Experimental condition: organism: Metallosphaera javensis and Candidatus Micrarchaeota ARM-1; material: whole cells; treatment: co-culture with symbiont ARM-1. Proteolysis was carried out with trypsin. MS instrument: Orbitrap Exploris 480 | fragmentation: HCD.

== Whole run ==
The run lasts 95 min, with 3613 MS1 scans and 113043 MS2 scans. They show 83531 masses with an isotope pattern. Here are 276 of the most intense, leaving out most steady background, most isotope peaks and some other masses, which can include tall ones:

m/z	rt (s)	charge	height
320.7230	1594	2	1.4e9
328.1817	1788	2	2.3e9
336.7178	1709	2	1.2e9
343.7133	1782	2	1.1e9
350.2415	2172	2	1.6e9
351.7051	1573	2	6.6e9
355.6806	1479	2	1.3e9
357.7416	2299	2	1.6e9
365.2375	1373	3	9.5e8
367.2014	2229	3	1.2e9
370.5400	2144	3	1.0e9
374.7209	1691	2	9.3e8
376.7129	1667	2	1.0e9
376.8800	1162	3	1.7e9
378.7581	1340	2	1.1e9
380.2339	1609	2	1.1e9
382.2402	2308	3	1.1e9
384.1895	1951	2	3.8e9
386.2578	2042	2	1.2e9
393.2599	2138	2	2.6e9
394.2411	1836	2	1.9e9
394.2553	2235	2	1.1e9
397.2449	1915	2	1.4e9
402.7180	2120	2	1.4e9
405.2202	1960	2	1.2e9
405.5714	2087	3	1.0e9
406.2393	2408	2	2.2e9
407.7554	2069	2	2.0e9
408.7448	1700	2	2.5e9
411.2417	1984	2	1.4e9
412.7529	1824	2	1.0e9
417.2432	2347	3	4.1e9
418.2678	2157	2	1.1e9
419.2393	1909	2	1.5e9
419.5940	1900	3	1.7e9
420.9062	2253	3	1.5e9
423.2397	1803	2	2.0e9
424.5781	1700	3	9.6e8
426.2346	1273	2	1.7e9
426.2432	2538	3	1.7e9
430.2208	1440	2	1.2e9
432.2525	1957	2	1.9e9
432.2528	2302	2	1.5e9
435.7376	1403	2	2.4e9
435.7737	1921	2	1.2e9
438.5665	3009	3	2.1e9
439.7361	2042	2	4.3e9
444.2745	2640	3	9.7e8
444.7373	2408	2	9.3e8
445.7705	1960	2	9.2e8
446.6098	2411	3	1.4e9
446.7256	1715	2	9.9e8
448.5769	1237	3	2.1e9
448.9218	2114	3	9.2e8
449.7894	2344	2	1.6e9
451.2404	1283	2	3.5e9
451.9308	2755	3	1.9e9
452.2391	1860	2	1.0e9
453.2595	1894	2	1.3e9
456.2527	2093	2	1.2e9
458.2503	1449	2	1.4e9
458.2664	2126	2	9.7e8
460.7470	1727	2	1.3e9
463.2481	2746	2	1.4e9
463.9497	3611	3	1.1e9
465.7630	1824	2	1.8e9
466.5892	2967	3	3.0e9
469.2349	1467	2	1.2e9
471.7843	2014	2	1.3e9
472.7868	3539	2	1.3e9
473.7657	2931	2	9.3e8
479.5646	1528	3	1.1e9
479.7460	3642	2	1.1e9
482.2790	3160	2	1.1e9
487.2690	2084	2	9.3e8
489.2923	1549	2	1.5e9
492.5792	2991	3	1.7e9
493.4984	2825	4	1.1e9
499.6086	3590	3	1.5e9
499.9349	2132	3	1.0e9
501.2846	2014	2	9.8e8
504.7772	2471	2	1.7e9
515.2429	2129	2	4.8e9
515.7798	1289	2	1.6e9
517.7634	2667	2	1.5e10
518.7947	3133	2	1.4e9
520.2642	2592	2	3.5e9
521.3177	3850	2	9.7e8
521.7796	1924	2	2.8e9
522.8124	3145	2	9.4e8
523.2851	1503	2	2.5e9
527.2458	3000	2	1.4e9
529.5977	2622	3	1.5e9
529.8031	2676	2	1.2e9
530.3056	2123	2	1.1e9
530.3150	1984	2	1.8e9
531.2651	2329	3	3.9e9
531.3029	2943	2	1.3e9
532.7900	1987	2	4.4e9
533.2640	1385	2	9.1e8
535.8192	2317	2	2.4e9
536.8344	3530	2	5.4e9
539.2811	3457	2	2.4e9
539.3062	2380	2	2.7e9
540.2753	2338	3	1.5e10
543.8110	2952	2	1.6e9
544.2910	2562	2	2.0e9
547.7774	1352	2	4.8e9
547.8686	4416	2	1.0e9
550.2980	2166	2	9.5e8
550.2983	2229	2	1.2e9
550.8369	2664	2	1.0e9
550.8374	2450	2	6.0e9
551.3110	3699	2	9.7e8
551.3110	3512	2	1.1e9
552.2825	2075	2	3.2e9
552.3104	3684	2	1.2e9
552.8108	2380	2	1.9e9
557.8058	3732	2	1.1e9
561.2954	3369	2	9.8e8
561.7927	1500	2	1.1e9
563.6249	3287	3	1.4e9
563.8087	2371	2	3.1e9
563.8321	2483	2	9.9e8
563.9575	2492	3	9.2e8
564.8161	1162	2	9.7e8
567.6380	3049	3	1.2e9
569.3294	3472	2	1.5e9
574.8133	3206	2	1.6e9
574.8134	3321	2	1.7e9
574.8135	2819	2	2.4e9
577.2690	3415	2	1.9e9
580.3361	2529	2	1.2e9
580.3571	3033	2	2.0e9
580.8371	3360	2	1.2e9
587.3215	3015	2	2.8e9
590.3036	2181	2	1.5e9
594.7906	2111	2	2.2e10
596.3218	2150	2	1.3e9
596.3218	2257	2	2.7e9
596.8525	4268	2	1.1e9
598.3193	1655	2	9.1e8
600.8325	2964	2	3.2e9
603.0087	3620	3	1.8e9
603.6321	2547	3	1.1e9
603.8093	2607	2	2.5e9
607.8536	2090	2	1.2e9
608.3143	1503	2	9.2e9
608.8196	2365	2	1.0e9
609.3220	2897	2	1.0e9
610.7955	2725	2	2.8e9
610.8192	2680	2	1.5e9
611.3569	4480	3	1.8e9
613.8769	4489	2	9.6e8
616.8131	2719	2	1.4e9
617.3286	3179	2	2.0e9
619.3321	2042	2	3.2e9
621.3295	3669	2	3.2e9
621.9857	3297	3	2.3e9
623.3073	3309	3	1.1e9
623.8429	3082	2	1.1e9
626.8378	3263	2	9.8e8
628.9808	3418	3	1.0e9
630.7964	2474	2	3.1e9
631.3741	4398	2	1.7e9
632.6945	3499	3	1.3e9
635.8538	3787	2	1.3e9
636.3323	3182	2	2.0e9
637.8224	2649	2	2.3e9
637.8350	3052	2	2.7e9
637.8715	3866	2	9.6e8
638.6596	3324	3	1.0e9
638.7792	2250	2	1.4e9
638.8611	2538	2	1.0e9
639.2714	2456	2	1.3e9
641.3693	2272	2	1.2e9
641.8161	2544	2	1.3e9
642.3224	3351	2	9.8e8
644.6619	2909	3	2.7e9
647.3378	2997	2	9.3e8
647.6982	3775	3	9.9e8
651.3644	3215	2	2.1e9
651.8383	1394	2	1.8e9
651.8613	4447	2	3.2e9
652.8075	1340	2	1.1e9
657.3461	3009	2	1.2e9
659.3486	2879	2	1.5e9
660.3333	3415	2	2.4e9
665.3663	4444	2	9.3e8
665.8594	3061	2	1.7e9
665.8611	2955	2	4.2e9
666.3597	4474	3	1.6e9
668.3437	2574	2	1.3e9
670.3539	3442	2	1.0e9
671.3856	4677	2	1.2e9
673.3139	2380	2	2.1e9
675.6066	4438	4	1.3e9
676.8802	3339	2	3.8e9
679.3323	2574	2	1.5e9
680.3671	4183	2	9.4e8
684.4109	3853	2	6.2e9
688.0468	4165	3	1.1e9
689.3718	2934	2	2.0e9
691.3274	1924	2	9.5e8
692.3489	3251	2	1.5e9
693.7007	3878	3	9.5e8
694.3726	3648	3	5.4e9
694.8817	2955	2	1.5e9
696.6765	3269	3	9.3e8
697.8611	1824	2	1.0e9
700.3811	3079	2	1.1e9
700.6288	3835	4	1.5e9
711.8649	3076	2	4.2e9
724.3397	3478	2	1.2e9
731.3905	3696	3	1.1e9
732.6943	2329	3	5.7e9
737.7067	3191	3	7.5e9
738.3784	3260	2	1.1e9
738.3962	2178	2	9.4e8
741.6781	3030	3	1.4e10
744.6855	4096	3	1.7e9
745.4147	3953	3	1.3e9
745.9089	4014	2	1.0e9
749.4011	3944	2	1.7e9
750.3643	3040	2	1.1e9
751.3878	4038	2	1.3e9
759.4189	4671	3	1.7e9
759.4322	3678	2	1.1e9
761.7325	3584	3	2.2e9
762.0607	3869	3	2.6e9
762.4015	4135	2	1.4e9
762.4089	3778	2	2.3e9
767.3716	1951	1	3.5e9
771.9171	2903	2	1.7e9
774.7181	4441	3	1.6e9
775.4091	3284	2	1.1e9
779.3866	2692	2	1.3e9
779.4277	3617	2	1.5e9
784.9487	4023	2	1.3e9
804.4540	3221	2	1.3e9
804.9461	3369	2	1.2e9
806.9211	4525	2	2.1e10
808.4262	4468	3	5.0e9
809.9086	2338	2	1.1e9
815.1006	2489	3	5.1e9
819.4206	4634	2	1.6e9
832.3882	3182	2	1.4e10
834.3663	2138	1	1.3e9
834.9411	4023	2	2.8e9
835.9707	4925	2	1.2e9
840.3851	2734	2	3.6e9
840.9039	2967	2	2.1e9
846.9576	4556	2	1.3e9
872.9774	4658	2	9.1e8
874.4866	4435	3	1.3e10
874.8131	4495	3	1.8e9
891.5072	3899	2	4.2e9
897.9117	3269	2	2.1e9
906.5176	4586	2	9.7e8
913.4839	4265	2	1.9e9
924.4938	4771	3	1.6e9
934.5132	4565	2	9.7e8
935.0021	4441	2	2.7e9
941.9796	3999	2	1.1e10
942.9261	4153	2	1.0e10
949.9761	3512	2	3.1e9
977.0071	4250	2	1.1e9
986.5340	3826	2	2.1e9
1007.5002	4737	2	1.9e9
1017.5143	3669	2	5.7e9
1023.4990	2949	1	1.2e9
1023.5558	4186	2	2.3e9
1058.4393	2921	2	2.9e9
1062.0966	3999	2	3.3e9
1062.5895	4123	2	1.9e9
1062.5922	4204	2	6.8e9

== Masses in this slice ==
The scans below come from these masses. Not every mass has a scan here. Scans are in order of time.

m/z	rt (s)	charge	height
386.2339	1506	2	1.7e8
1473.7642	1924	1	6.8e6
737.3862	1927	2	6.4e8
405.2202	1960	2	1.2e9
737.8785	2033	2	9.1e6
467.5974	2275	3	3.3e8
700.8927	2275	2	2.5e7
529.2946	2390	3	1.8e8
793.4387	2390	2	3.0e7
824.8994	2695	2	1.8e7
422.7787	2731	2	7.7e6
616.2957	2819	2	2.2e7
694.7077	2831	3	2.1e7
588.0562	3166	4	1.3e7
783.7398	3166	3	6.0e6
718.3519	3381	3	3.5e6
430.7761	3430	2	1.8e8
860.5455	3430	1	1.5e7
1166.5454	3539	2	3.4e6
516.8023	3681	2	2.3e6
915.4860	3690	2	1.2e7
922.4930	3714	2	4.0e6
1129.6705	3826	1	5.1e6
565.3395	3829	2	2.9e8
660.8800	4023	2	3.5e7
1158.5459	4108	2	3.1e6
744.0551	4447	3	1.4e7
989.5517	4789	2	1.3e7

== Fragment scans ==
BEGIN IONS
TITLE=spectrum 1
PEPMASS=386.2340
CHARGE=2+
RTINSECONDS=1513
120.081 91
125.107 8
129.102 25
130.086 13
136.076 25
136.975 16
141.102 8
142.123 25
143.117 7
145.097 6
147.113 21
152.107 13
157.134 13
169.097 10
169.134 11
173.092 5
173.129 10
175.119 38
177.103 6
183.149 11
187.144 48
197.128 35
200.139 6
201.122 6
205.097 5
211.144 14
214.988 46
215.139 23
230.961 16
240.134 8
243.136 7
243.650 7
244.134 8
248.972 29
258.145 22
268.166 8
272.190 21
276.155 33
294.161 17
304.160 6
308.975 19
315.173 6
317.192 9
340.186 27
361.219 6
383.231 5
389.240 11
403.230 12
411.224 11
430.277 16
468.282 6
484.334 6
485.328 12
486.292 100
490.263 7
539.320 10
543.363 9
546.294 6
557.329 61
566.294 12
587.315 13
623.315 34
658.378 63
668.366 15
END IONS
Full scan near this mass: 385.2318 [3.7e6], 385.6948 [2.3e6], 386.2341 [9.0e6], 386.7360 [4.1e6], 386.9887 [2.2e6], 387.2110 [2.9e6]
Interpreted peaks: y1 at 147.113; y2 at 276.155; y3 at 389.240; y4 at 486.292; y4 2+ at 243.650; y5 at 557.329; y6 at 658.378; b2 at 215.139; b4 at 383.231; y1-H2O at 129.102; y1-NH3 at 130.086; y2-H2O at 258.145; y4-H2O at 468.282; y5-H2O at 539.320; b2-H2O at 197.128; b3-H2O at 268.166; a2 at 187.144; internal PLE at 340.186; internal APLE at 411.224
Peptide candidates:
* LTAPLEK: 98%

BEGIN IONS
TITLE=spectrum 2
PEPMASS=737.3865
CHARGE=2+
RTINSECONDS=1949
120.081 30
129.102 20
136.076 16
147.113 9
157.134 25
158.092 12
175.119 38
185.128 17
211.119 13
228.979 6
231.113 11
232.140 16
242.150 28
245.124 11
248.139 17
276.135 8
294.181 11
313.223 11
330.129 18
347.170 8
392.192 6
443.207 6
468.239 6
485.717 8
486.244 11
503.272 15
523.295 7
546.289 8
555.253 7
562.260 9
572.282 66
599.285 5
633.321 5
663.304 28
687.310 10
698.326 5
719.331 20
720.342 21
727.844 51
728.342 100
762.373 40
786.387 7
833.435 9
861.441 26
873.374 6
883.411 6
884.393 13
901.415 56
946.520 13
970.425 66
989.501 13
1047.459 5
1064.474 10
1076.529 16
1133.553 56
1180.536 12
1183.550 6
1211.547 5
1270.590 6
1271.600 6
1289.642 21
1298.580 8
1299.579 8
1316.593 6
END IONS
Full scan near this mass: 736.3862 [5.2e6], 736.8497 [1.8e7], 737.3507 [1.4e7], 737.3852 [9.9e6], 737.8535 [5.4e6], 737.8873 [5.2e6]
Interpreted peaks: y1 at 175.119; y2 at 232.140; y3 at 347.170; y5 at 562.260; y6 at 663.304; y7 at 762.373; y8 at 861.441; y9 at 989.501; y10 at 1076.529; y11 at 1133.553; y13 at 1289.642; b2 at 185.128; b3 at 242.150; y1-NH3 at 158.092; y9-H2O 2+ at 486.244; a2 at 157.134
Peptide candidates:
* AIGVGSQVVTSQDGR: 99%

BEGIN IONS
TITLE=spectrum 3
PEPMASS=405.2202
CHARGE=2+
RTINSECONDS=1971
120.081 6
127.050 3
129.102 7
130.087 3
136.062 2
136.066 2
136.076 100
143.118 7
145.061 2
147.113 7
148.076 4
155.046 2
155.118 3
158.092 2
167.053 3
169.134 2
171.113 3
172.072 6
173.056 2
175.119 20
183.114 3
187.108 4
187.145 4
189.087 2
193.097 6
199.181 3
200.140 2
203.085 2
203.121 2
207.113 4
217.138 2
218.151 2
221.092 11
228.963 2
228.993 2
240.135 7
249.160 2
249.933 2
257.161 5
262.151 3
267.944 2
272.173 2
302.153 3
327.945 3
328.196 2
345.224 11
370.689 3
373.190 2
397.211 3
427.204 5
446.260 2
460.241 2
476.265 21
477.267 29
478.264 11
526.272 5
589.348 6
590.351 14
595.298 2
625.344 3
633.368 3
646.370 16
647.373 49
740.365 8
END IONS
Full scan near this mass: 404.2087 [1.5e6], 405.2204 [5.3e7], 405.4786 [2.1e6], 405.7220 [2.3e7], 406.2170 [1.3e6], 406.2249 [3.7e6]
Interpreted peaks: no assignments
Peptide candidates: unidentified

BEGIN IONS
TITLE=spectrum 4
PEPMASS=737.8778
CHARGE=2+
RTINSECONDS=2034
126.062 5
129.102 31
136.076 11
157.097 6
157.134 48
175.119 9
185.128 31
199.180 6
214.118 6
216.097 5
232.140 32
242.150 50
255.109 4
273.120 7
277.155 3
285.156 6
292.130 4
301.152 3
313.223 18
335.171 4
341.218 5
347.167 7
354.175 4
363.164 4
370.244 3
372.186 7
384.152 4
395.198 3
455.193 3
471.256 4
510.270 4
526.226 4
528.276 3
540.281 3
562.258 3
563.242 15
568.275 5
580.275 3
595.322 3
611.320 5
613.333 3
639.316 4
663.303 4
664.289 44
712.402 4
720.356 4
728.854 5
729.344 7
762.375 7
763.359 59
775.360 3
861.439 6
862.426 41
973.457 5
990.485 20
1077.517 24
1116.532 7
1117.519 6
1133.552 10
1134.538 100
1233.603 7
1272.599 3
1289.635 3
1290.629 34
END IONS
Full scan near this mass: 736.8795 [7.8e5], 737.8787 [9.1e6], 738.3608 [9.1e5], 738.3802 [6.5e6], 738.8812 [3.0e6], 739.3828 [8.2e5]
Against scan 2, the neutral mass is about 0.98 Da heavier. The peaks in common include that scan's b2, b3, y1, y2 and y3. Moved by the same mass: that scan's y5 to 563.242, y6 to 664.289, y7 to 763.359, y8 to 862.426, y9 to 990.485.
Interpreted peaks: y1 at 175.119; y2 at 232.140; y3 at 347.167; y5 at 563.242; y6 at 664.289; y7 at 763.359; y8 at 862.426; y9 at 990.485; y10 at 1077.517; y11 at 1134.538; y12 at 1233.603; y13 at 1290.629; b2 at 185.128; b3 at 242.150; b4 at 341.218; b7 at 613.333; b8 at 712.402; y9-NH3 at 973.457; y11-H2O at 1116.532; y11-NH3 at 1117.519; b7-H2O at 595.322; a2 at 157.134; a4 at 313.223; internal GV-CO at 129.102; internal GV at 157.097; internal GVG at 214.118; internal SQ at 216.097; internal GSQ-H2O at 255.109; internal GSQ at 273.120; internal GVGS at 301.152; internal VGSQ at 372.186
Peptide candidates:
* AIGVGSQVVTSQ(deam)DGR: 95%

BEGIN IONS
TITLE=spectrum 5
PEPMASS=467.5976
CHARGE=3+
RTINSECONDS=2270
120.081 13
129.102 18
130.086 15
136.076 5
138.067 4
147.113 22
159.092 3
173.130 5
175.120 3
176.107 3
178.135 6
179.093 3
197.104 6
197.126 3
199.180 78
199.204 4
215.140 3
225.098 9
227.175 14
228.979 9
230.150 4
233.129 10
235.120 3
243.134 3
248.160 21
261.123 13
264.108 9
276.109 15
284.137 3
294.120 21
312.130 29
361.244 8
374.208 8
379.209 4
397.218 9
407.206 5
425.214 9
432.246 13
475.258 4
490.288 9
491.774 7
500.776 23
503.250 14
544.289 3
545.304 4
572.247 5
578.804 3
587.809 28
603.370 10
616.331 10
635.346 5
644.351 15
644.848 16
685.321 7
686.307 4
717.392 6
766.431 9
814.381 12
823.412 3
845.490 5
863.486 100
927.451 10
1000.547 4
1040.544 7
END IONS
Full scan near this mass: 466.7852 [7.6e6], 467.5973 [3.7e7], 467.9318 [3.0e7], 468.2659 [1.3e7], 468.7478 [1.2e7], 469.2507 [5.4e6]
Interpreted peaks: y1 at 147.113; y2 at 248.160; y3 at 361.244; y4 at 490.288; y5 at 603.370; y6 at 766.431; y7 at 863.486; y7 2+ at 432.246; y8 at 1000.547; y8 2+ at 500.776; y9 2+ at 544.289; y10 2+ at 587.809; y11 2+ at 644.351; b2 at 227.175; b6 at 635.346; b9 at 1040.544; y1-H2O at 129.102; y1-NH3 at 130.086; y2-H2O at 230.150; y8-H2O 2+ at 491.774; y10-H2O 2+ at 578.804; a2 at 199.180; internal SH-CO at 197.104; internal LT at 215.140; internal SH at 225.098; internal PY-CO at 233.129; internal HP at 235.120; internal IE at 243.134; internal PY at 261.123; internal SSH-H2O at 294.120; internal SSH at 312.130; internal PYI at 374.208; internal LSSH at 425.214; internal PYIE at 503.250; internal PYIEL at 616.331; Y immonium at 136.076; y11 2+ isotope at 644.848
Peptide candidates:
* LLSSHPYIELTK: 99%

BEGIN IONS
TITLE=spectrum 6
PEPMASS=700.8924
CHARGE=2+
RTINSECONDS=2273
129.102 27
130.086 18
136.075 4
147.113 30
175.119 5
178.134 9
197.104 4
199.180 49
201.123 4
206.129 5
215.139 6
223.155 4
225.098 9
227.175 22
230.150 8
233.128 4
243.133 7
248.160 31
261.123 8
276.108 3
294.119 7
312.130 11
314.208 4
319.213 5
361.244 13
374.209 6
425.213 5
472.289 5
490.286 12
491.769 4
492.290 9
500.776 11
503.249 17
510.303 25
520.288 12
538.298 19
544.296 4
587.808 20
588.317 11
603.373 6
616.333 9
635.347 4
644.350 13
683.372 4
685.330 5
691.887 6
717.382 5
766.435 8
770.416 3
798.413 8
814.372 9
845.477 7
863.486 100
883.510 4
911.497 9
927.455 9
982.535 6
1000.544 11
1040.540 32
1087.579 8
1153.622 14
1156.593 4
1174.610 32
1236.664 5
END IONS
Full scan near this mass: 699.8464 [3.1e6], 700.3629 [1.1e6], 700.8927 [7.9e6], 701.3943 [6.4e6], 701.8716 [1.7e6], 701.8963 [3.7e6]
Same neutral mass as scan 5, at another charge and at about the same time. Shared peaks include scan 5's y5, y6, y7, y8, y8 2+, y9 2+, y10 2+ and y11 2+.
Interpreted peaks: y1 at 147.113; y2 at 248.160; y3 at 361.244; y4 at 490.286; y5 at 603.373; y6 at 766.435; y7 at 863.486; y8 at 1000.544; y8 2+ at 500.776; y9 at 1087.579; y9 2+ at 544.296; y10 at 1174.610; y10 2+ at 587.808; y11 2+ at 644.350; b2 at 227.175; b3 at 314.208; b5 at 538.298; b6 at 635.347; b7 at 798.413; b8 at 911.497; b9 at 1040.540; b10 at 1153.622; y1-H2O at 129.102; y1-NH3 at 130.086; y2-H2O at 230.150; y7-H2O at 845.477; y8-H2O at 982.535; y8-H2O 2+ at 491.769; y10-H2O at 1156.593; b5-H2O at 520.288; b11-H2O at 1236.664; a2 at 199.180; a5 at 510.303; a7 at 770.416; prec-H2O 2+ at 691.887; internal SH-CO at 197.104; internal LS at 201.123; internal LT at 215.139; internal SH at 225.098; internal PY-CO at 233.128; internal IE at 243.133; internal PY at 261.123; internal SSH-H2O at 294.119; internal SSH at 312.130; internal PYI at 374.209; internal LSSH at 425.213; internal PYIE at 503.249; internal PYIEL at 616.333; internal PYIELT at 717.382; Y immonium at 136.075
Peptide candidates:
* LLSSHPYIELTK: 99%

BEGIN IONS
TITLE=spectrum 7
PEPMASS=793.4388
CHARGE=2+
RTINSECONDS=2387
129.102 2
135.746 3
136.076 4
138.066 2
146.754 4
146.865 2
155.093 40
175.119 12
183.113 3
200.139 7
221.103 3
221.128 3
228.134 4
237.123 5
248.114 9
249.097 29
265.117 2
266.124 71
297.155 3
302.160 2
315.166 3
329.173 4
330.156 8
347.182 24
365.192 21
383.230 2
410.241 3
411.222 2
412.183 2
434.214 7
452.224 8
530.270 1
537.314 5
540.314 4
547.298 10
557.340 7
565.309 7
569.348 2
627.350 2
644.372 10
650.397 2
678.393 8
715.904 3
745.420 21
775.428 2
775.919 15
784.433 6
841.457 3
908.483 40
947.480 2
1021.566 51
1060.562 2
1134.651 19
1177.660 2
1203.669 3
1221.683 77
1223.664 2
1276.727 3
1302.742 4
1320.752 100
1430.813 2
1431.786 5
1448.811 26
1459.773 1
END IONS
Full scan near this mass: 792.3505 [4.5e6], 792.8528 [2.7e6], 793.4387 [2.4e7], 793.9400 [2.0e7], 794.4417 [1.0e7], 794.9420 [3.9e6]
Interpreted peaks: y1 at 175.119; y5 at 557.340; y6 at 644.372; y7 at 745.420; y8 at 908.483; y9 at 1021.566; y10 at 1134.651; y11 at 1221.683; y12 at 1320.752; y13 at 1448.811; b2 at 266.124; b3 at 365.192; b4 at 452.224; b5 at 565.309; b6 at 678.393; b7 at 841.457; y5-NH3 at 540.314; y6-NH3 at 627.350; y11-H2O at 1203.669; y12-H2O at 1302.742; y13-NH3 at 1431.786; y13-H2O 2+ at 715.904; b2-H2O at 248.114; b2-NH3 at 249.097; b3-H2O at 347.182; b4-H2O at 434.214; b5-H2O at 547.298; a5 at 537.314; a6 at 650.397; prec-H2O 2+ at 784.433; internal QV-CO at 200.139; internal QV at 228.134; internal YT-CO at 237.123; internal YT at 265.117; internal QVS-H2O at 297.155; internal QVS at 315.166; internal PTAI at 383.230; Y immonium at 136.076
Peptide candidates:
* HQVSILYTSPTAIR: 99%

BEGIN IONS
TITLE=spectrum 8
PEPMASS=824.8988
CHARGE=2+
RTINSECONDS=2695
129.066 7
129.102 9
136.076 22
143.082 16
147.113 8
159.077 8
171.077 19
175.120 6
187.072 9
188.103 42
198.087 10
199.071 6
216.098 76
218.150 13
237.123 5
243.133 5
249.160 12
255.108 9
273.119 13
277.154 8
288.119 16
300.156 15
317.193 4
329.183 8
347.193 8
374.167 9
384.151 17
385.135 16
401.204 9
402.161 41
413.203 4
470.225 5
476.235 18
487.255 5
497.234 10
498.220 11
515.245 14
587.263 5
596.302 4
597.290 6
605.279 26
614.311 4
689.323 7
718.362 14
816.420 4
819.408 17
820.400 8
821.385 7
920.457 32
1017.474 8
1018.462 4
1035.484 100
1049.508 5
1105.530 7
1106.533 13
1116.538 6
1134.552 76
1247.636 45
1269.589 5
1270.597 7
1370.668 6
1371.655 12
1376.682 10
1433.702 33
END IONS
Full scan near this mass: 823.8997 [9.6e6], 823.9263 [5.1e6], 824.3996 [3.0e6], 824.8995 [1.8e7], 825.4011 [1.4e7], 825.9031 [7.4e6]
Interpreted peaks: y1 at 147.113; y2 at 218.150; y3 at 347.193; y4 at 476.235; y5 at 605.279; y6 at 718.362; y7 at 819.408; y8 at 920.457; y9 at 1035.484; y10 at 1134.552; y11 at 1247.636; y12 at 1376.682; y13 at 1433.702; b2 at 216.098; b3 at 273.119; b4 at 402.161; b5 at 515.245; b6 at 614.311; y1-H2O at 129.102; y3-H2O at 329.183; y5-H2O at 587.263; y7-H2O 2+ at 401.204; y9-H2O at 1017.474; y9-NH3 at 1018.462; y10-H2O at 1116.538; b2-H2O at 198.087; b2-NH3 at 199.071; b3-H2O at 255.108; b4-H2O at 384.151; b4-NH3 at 385.135; b5-H2O at 497.234; b5-NH3 at 498.220; b6-H2O at 596.302; b6-NH3 at 597.290; a2 at 188.103; a4 at 374.167; a5 at 487.255; internal TG at 159.077; internal GE at 187.072; internal EL at 243.133; internal TGE at 288.119; internal GEL at 300.156
Peptide candidates:
* NTGELVDTTIEEEAK: 99%

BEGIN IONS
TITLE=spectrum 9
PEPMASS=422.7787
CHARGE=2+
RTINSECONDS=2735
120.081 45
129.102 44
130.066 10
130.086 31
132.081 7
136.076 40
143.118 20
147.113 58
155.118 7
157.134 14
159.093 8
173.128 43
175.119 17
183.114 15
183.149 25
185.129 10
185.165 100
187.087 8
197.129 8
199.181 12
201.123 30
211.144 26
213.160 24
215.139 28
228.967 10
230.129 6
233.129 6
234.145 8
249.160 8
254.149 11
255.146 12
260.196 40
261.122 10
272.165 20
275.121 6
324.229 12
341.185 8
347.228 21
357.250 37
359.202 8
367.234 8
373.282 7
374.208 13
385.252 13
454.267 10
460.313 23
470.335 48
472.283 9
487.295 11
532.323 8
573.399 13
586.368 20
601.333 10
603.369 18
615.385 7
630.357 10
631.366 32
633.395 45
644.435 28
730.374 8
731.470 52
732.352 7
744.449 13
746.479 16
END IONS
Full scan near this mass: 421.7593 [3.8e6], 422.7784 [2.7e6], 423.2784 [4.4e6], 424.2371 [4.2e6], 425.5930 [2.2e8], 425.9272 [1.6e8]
Interpreted peaks: y1 at 147.113; y2 at 260.196; y3 at 347.228; y4 at 460.313; y5 at 573.399; y6 at 644.435; y7 at 731.470; b2 at 201.123; b3 at 272.165; y1-H2O at 129.102; y1-NH3 at 130.086; b2-H2O at 183.114; b3-H2O at 254.149; b4-H2O at 367.234; a2 at 173.128
Peptide candidates:
* LSAILSLK: 98%

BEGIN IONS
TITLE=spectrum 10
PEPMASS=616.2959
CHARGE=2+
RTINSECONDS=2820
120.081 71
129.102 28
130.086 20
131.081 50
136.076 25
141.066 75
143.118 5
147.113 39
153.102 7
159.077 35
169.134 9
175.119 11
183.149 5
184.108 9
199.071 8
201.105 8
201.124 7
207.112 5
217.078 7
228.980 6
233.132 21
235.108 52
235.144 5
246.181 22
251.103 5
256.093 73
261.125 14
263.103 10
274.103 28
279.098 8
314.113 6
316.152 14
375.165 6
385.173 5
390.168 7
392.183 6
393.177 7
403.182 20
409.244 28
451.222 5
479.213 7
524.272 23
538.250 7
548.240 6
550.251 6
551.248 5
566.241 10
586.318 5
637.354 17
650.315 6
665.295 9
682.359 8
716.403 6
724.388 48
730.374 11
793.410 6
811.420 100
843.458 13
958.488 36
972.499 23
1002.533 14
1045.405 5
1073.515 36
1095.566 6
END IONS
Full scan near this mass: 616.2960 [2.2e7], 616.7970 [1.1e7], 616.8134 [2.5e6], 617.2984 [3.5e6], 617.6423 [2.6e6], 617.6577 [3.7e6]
Interpreted peaks: y1 at 147.113; y2 at 246.181; y3 at 409.244; y4 at 524.272; y5 at 637.354; y6 at 724.388; y7 at 811.420; y8 at 958.488; y9 at 1073.515; b2 at 159.077; b3 at 274.103; y1-H2O at 129.102; y1-NH3 at 130.086; y7-H2O at 793.410; b2-H2O at 141.066; b3-H2O at 256.093; a2 at 131.081; internal SL at 201.124; internal FS-CO at 207.112; internal FS at 235.108; internal DY-CO at 251.103; internal DF at 263.103; internal DY at 279.098; internal SLD at 316.152; internal LDY at 392.183; internal SSLD at 403.182; internal SLDY at 479.213; F immonium at 120.081; Y immonium at 136.076
Peptide candidates:
* GTDFSSLDYVK: 99%

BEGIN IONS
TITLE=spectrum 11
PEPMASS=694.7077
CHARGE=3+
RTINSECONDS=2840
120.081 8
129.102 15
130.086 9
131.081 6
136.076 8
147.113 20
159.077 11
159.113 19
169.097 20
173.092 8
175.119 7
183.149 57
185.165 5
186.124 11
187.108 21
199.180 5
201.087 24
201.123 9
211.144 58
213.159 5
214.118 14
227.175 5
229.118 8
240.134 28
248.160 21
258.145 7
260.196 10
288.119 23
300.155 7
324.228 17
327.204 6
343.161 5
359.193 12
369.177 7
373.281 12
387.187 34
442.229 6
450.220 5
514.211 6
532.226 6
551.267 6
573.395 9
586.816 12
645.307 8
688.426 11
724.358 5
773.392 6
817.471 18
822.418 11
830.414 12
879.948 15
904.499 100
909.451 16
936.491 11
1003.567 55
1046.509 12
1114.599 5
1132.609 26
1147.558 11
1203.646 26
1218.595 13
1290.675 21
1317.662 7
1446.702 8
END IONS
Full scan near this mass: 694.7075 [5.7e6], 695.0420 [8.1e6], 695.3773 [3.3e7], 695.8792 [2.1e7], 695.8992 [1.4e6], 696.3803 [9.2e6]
Interpreted peaks: y1 at 147.113; y2 at 248.160; y4 at 450.220; y5 at 551.267; y8 at 822.418; y9 at 909.451; y10 at 1046.509; y11 at 1147.558; y12 at 1218.595; y13 at 1317.662; y14 at 1446.702; y15 2+ at 773.392; y16 2+ at 830.414; y17 2+ at 879.948; y18 2+ at 936.491; b2 at 211.144; b3 at 324.228; y1-H2O at 129.102; y1-NH3 at 130.086; y3-H2O 2+ at 173.092; a2 at 183.149; internal EVA at 300.155; internal IVN at 327.204; internal NVE at 343.161; internal SGTI at 359.193; internal VNVE at 442.229
Peptide candidates:
* PLIVNVEVATHSGTITSDTK: 99%

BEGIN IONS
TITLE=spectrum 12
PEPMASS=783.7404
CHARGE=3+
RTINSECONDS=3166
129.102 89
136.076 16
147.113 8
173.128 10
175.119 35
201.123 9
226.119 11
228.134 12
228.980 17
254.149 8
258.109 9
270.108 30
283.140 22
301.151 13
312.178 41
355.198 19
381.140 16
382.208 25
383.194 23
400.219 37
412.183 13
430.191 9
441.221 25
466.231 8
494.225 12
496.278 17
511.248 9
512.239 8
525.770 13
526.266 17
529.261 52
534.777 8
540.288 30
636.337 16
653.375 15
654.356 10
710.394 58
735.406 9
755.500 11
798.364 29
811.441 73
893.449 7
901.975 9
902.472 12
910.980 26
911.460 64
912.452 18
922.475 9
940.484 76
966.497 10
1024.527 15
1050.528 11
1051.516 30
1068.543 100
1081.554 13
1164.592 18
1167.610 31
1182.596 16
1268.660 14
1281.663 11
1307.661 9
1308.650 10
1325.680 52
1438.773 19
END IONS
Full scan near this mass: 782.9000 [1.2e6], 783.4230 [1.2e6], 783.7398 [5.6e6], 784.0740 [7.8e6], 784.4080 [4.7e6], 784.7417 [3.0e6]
Interpreted peaks: y1 at 175.119; y2 at 312.178; y3 at 441.221; y4 at 540.288; y5 at 653.375; y6 at 710.394; y7 at 811.441; y8 at 940.484; y9 at 1068.543; y9 2+ at 534.777; y10 at 1167.610; b3 at 301.151; b4 at 400.219; b5 at 529.261; b8 at 798.364; b10 at 1024.527; b11 at 1081.554; y8-H2O at 922.475; y9-H2O at 1050.528; y9-NH3 at 1051.516; y9-H2O 2+ at 525.770; y9-NH3 2+ at 526.266; b3-H2O at 283.140; b4-H2O at 382.208; b4-NH3 at 383.194; b5-H2O at 511.248; b5-NH3 at 512.239; internal VQ at 228.134; internal QE at 258.109; internal PGD at 270.108; internal PGDIL at 496.278
Peptide candidates:
* GDKVEPGDILGVVQETGLVEHR via the M+2 peak: 90%

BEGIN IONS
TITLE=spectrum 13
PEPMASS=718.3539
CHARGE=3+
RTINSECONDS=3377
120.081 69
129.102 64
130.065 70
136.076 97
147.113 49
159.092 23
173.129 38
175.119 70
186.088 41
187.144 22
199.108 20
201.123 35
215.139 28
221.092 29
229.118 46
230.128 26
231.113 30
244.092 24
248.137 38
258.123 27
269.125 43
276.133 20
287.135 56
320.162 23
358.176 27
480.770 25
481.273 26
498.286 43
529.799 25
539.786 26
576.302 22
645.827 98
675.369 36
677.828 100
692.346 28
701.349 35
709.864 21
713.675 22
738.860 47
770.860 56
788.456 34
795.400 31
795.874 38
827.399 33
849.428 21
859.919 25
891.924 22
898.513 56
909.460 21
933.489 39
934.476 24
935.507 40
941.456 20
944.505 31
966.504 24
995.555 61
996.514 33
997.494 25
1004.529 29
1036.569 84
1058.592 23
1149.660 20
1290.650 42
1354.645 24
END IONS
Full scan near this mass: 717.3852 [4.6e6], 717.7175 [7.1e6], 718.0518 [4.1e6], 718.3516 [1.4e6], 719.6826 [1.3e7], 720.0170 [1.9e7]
Interpreted peaks: no assignments
Peptide candidates: unknown

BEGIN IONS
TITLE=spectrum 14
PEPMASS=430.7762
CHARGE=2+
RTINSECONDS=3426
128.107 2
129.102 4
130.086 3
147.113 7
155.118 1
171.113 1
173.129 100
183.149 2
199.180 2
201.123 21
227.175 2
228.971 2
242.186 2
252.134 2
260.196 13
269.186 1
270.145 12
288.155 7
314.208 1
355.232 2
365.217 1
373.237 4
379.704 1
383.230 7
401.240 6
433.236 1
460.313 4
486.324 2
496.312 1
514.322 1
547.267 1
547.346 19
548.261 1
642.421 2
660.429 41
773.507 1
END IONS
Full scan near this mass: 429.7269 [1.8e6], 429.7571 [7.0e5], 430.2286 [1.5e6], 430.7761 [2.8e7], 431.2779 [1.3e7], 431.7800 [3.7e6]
Interpreted peaks: y1 at 147.113; y2 at 260.196; y4 at 460.313; y5 at 547.346; y6 at 660.429; y7 at 773.507; b2 at 201.123; b3 at 314.208; b4 at 401.240; y1-H2O at 129.102; y1-NH3 at 130.086; y2-H2O at 242.186; y6-H2O at 642.421; b4-H2O at 383.230; a2 at 173.129; internal LL-CO at 199.180; internal LL at 227.175; internal LSS-H2O at 270.145; internal LSS at 288.155
Peptide candidates:
* SLLSSILK: 90%

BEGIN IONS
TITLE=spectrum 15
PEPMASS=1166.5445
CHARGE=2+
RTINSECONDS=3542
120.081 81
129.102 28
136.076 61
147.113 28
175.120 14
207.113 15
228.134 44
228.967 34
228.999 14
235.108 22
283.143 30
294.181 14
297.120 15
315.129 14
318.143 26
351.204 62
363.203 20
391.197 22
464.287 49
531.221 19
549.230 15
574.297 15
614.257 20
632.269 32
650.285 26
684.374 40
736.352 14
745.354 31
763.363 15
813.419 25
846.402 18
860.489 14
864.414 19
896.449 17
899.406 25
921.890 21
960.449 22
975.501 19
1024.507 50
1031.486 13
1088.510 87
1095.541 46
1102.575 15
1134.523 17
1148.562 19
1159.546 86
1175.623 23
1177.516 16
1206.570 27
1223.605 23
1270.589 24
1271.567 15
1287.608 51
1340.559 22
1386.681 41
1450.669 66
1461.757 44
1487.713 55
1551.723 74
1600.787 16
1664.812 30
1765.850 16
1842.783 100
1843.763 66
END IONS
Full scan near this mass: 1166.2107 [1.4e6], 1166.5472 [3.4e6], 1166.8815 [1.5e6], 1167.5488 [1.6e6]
Interpreted peaks: y1 at 147.113; y2 at 294.181; y3 at 351.204; y4 at 464.287; y6 at 684.374; y7 at 813.419; y8 at 960.449; y9 at 1031.486; y10 at 1088.510; y11 at 1159.546; y12 at 1287.608; y13 at 1450.669; y14 at 1551.723; y15 at 1664.812; y16 at 1765.850; y1-H2O at 129.102; y8-CH4SO at 896.449; y10-CH4SO at 1024.507; y12-CH4SO at 1223.605; y12-NH3 at 1270.589; y14-CH4SO at 1487.713; b3-H2O at 318.143; b6-H2O at 549.230; b7-H2O at 650.285; b8-H2O at 763.363; b9-H2O at 864.414; internal SF-CO at 207.113; internal SF at 235.108; F immonium at 120.081; Y immonium at 136.076
Peptide candidates:
* TSFSGSTLTYQAGAM(ox)EGYIGFK: 99%
Probably co-isolated: GVAYVPGNSFYYDYSGANTMR, charge 2, m/z 1166.52; its peaks: y1 at 175.120; b3 at 228.134; b4 at 391.197; y8 at 899.406; y11 at 1340.559; y16 at 1842.783

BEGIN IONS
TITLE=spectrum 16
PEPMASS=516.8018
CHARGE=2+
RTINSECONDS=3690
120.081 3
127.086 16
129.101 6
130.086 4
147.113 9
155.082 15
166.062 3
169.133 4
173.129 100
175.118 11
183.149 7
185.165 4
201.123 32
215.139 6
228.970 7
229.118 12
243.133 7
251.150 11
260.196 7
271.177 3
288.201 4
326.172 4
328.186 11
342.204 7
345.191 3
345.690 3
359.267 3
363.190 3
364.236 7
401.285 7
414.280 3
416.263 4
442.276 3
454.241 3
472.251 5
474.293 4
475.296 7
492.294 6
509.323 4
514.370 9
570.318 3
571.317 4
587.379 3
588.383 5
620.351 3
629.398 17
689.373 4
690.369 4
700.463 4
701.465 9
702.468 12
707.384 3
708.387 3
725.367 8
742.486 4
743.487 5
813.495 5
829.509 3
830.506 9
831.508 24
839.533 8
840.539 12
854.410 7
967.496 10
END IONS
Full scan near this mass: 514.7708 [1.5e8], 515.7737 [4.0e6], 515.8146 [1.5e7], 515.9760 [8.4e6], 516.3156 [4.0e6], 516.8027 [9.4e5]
Interpreted peaks: no assignments
Peptide candidates: unknown

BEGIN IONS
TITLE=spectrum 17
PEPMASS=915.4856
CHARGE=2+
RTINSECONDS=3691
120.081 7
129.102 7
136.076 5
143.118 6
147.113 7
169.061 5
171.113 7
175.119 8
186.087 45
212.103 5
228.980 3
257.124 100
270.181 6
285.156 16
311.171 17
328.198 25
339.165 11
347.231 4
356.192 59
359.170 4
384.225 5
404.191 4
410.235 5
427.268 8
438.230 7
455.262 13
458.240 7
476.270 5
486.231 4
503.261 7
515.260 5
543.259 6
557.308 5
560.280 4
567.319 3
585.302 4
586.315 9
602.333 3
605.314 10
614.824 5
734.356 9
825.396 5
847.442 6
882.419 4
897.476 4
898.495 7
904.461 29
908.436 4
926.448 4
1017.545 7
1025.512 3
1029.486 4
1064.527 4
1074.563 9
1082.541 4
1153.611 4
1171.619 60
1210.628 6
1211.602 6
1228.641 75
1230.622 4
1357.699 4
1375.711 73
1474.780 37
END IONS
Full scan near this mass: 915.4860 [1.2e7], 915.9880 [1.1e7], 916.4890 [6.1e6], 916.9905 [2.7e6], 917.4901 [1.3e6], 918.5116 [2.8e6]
Interpreted peaks: y1 at 147.113; y3 at 347.231; y4 at 476.270; y5 at 605.314; y6 at 734.356; y7 at 847.442; y8 at 904.461; y9 at 1017.545; y10 at 1074.563; y11 at 1171.619; y11 2+ at 586.315; y12 at 1228.641; y12 2+ at 614.824; y13 at 1375.711; y14 at 1474.780; b2 at 186.087; b3 at 257.124; b4 at 356.192; b5 at 455.262; b6 at 602.333; y1-H2O at 129.102; y11-H2O at 1153.611; y12-H2O at 1210.628; y13-H2O at 1357.699; b2-NH3 at 169.061; b4-NH3 at 339.165; b5-NH3 at 438.230; b6-NH3 at 585.302; a4 at 328.198; a5 at 427.268; internal AV-CO at 143.118; internal AV at 171.113; internal GPG at 212.103; internal AVV at 270.181; internal NAV at 285.156; internal FGPG at 359.170; internal NAVV at 384.225; F immonium at 120.081
Peptide candidates:
* ANAVVFGPGLGLEEETVK: 99%

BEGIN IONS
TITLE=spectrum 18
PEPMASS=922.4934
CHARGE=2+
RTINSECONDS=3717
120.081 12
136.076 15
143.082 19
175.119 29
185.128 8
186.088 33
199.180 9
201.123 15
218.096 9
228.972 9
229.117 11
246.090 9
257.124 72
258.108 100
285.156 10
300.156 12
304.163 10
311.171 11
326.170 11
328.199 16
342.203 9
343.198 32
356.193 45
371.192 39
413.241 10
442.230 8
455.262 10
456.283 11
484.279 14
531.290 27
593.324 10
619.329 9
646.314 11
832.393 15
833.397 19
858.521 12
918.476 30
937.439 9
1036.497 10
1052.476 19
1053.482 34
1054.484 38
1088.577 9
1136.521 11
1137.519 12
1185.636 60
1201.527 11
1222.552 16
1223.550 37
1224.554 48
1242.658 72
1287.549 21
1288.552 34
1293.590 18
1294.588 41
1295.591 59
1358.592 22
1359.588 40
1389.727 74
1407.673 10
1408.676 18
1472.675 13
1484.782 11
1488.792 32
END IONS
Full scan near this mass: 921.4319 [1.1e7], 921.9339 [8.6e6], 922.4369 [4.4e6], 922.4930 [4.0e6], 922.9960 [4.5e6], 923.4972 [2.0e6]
Interpreted peaks: y5 at 619.329; y8 at 918.476; y10 at 1088.577; y11 at 1185.636; y11 2+ at 593.324; y12 at 1242.658; y13 at 1389.727; y14 at 1488.792; b2 at 186.088; b3 at 257.124; b4 at 356.193; b5 at 455.262; a4 at 328.199; internal NAV at 285.156; internal GLE at 300.156; internal VFG at 304.163; internal LGLE at 413.241; F immonium at 120.081
Peptide candidates:
* ANAVVFGPGLGLEEE(me)TVK: 35%
* ANAVVFGPGLGLEE(me)ETVK: 35%
* ANAVVFGPGLGLEEETVK(me): 10%
* anything else: 20%

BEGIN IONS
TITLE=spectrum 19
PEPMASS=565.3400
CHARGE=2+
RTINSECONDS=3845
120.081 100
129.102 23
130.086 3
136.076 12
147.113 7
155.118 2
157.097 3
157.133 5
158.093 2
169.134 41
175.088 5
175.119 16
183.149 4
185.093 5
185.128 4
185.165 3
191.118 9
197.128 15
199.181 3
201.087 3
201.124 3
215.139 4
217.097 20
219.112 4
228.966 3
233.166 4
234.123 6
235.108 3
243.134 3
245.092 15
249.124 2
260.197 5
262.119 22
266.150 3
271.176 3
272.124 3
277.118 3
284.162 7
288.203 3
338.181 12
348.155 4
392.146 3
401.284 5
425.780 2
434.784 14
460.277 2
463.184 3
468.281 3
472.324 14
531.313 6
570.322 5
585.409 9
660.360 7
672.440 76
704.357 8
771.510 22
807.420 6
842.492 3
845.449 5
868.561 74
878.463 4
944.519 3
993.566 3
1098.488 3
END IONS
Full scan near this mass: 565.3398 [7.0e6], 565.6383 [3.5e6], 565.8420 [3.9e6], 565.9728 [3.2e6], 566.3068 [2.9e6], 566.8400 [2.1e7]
Interpreted peaks: y1 at 175.119; y2 at 288.203; y3 at 401.284; y4 at 472.324; y5 at 585.409; y6 at 672.440; y7 at 771.510; y8 at 868.561; y8 2+ at 434.784; b2 at 262.119; y1-NH3 at 158.093; y2-NH3 at 271.176; y8-H2O 2+ at 425.780; b2-NH3 at 245.092; a2 at 234.123; internal LA-CO at 157.133; internal PV-CO at 169.134; internal LA at 185.128; internal PV at 197.128; internal SL at 201.124; internal PVS-H2O at 266.150; internal PVS at 284.162; internal PVSLA at 468.281; F immonium at 120.081
Peptide candidates:
* FNPVSLAILR: 99%
Probably co-isolated: LKDFEAIAFEAAELK, charge 3, m/z 565.64; its peaks: y1 at 147.113; y2 at 260.197; y4 at 460.277; y5 at 531.313; y6 at 660.360; b6 at 704.357; y7 at 807.420; y8 at 878.463

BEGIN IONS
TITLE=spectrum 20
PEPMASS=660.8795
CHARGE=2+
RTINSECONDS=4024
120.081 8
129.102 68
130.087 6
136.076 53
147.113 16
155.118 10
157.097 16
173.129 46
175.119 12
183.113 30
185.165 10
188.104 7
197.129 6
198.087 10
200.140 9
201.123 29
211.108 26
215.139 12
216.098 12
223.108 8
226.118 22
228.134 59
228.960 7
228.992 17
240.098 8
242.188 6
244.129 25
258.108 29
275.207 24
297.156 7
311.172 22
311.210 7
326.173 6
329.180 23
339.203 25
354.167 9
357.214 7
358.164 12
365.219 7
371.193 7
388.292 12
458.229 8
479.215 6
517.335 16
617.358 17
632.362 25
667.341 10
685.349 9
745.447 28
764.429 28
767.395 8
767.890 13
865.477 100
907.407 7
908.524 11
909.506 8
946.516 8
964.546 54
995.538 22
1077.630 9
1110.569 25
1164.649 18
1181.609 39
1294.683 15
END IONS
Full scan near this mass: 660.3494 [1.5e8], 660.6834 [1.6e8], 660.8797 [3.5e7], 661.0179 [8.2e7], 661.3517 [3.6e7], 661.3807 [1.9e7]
Interpreted peaks: y1 at 175.119; y5 at 617.358; y6 at 764.429; y7 at 865.477; y8 at 964.546; y9 at 1077.630; y11 2+ at 632.362; b2 at 157.097; b3 at 244.129; b4 at 357.214; b3-H2O at 226.118; b4-H2O at 339.203; a2 at 129.102; internal TFTE at 479.215; F immonium at 120.081
Peptide candidates:
* GVSLVTFTEIVR: 99%

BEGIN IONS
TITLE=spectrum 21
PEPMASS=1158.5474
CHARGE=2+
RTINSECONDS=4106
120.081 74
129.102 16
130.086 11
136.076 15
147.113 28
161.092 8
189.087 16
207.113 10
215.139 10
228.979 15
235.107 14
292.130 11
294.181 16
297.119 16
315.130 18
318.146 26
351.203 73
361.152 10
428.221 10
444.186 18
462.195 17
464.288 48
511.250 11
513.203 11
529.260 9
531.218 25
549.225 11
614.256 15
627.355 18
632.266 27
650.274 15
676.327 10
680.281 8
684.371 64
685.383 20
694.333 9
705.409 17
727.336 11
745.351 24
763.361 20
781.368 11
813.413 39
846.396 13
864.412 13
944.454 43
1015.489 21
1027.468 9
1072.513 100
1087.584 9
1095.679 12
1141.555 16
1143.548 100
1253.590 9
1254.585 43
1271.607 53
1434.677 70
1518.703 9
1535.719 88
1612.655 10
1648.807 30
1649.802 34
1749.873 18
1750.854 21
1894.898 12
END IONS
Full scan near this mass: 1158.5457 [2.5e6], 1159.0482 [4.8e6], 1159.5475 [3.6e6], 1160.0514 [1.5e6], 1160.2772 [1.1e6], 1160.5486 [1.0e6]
Compared with scan 15, this peptide measures about 15.99 Da lighter. Recurring here: scan 15's y1, y2, y3, y4, y6 and y7. Moved by the same mass: that scan's y8 to 944.454, y9 to 1015.489, y10 to 1072.513, y11 to 1143.548, y12 to 1271.607.
Interpreted peaks: y1 at 147.113; y2 at 294.181; y3 at 351.203; y4 at 464.288; y5 at 627.355; y6 at 684.371; y7 at 813.413; y8 at 944.454; y9 at 1015.489; y10 at 1072.513; y11 at 1143.548; y12 at 1271.607; y13 at 1434.677; y14 at 1535.719; y15 at 1648.807; b2 at 189.087; b8 at 781.368; y1-H2O at 129.102; y1-NH3 at 130.086; y12-H2O at 1253.590; y12-NH3 at 1254.585; y14-NH3 at 1518.703; b3-H2O at 318.146; b5-H2O at 462.195; b6-H2O at 549.225; b7-H2O at 650.274; b8-H2O at 763.361; b9-H2O at 864.412; b10-H2O at 1027.468; a2 at 161.092; internal SF-CO at 207.113; internal TL at 215.139; internal SF at 235.107; internal YQ at 292.130; F immonium at 120.081; Y immonium at 136.076; y15 isotope at 1649.802
Peptide candidates:
* TSFSGSTLTYQAGAMEGYIGFK: 99%

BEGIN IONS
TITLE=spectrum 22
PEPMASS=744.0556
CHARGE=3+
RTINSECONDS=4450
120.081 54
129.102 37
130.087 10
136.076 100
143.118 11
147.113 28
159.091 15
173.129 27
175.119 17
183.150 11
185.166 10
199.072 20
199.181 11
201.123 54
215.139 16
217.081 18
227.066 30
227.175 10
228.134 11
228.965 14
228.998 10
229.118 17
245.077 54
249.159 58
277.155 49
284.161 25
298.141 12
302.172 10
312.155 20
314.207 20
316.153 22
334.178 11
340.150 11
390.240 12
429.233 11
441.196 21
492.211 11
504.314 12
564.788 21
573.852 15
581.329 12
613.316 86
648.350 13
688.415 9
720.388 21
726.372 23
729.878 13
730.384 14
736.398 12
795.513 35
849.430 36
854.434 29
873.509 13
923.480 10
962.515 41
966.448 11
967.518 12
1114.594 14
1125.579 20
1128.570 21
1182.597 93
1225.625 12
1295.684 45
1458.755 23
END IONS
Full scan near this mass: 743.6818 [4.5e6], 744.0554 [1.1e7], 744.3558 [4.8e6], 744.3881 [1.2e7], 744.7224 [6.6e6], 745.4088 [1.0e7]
Interpreted peaks: no assignments
Peptide candidates: no reliable match

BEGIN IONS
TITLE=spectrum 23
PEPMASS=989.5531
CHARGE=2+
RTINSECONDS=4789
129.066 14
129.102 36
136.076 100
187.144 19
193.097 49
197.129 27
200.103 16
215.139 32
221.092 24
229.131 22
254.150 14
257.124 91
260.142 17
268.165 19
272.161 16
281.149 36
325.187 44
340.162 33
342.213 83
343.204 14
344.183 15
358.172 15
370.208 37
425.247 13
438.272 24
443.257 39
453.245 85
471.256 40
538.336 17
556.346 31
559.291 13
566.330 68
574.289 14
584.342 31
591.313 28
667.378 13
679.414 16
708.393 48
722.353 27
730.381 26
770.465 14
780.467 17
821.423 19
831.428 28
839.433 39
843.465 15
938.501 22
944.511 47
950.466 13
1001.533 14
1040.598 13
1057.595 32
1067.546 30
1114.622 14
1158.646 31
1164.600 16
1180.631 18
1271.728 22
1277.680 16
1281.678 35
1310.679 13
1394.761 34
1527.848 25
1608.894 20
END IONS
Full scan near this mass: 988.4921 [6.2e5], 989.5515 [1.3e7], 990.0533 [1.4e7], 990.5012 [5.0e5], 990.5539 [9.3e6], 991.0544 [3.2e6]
Interpreted peaks: y2 at 281.149; y6 at 708.393; y7 at 839.433; y8 at 938.501; y9 at 1067.546; y10 at 1180.631; y11 at 1281.678; y12 at 1394.761; y14 at 1608.894; b2 at 129.066; b3 at 200.103; b4 at 257.124; b5 at 370.208; b6 at 471.256; b7 at 584.342; b11 at 1040.598; b15 at 1527.848; y7-H2O at 821.423; b6-H2O at 453.245; b7-H2O at 566.330; b8-H2O at 679.414; b9-H2O at 780.467; a4 at 229.131; a5 at 342.213; a7 at 556.346; internal IT-CO at 187.144; internal GY-CO at 193.097; internal IT-H2O at 197.129; internal IT at 215.139; internal GY at 221.092; internal GIT-H2O at 254.150; internal MK at 260.142; internal GIT at 272.161; internal TLE at 344.183; Y immonium at 136.076
Peptide candidates:
* GAAGITILTLEVMKELGYV: 99%

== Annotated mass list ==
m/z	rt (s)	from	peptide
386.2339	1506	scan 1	LTAPLEK
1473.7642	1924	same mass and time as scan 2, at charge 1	AIGVGSQVVTSQDGR
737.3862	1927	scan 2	AIGVGSQVVTSQDGR
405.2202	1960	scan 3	not assigned
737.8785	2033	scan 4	AIGVGSQVVTSQ(deam)DGR
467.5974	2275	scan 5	LLSSHPYIELTK
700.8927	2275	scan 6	LLSSHPYIELTK
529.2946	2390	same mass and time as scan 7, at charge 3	HQVSILYTSPTAIR
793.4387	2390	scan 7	HQVSILYTSPTAIR
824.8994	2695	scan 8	NTGELVDTTIEEEAK
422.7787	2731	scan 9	LSAILSLK
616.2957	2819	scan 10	GTDFSSLDYVK
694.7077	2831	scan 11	PLIVNVEVATHSGTITSDTK
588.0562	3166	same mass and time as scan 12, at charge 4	GDKVEPGDILGVVQETGLVEHR via the M+2 peak
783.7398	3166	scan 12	GDKVEPGDILGVVQETGLVEHR via the M+2 peak
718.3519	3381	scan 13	not assigned
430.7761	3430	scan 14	SLLSSILK
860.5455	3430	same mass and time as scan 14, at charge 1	SLLSSILK
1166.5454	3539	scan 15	TSFSGSTLTYQAGAM(ox)EGYIGFK
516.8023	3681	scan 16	not assigned
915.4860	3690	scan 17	ANAVVFGPGLGLEEETVK
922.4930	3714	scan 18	ANAVVFGPGLGLEEE(me)TVK (site uncertain)
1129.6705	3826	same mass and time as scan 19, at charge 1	FNPVSLAILR
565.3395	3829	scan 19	FNPVSLAILR
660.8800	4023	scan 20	GVSLVTFTEIVR
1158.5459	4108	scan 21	TSFSGSTLTYQAGAMEGYIGFK
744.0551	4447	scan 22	not assigned
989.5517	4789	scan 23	GAAGITILTLEVMKELGYV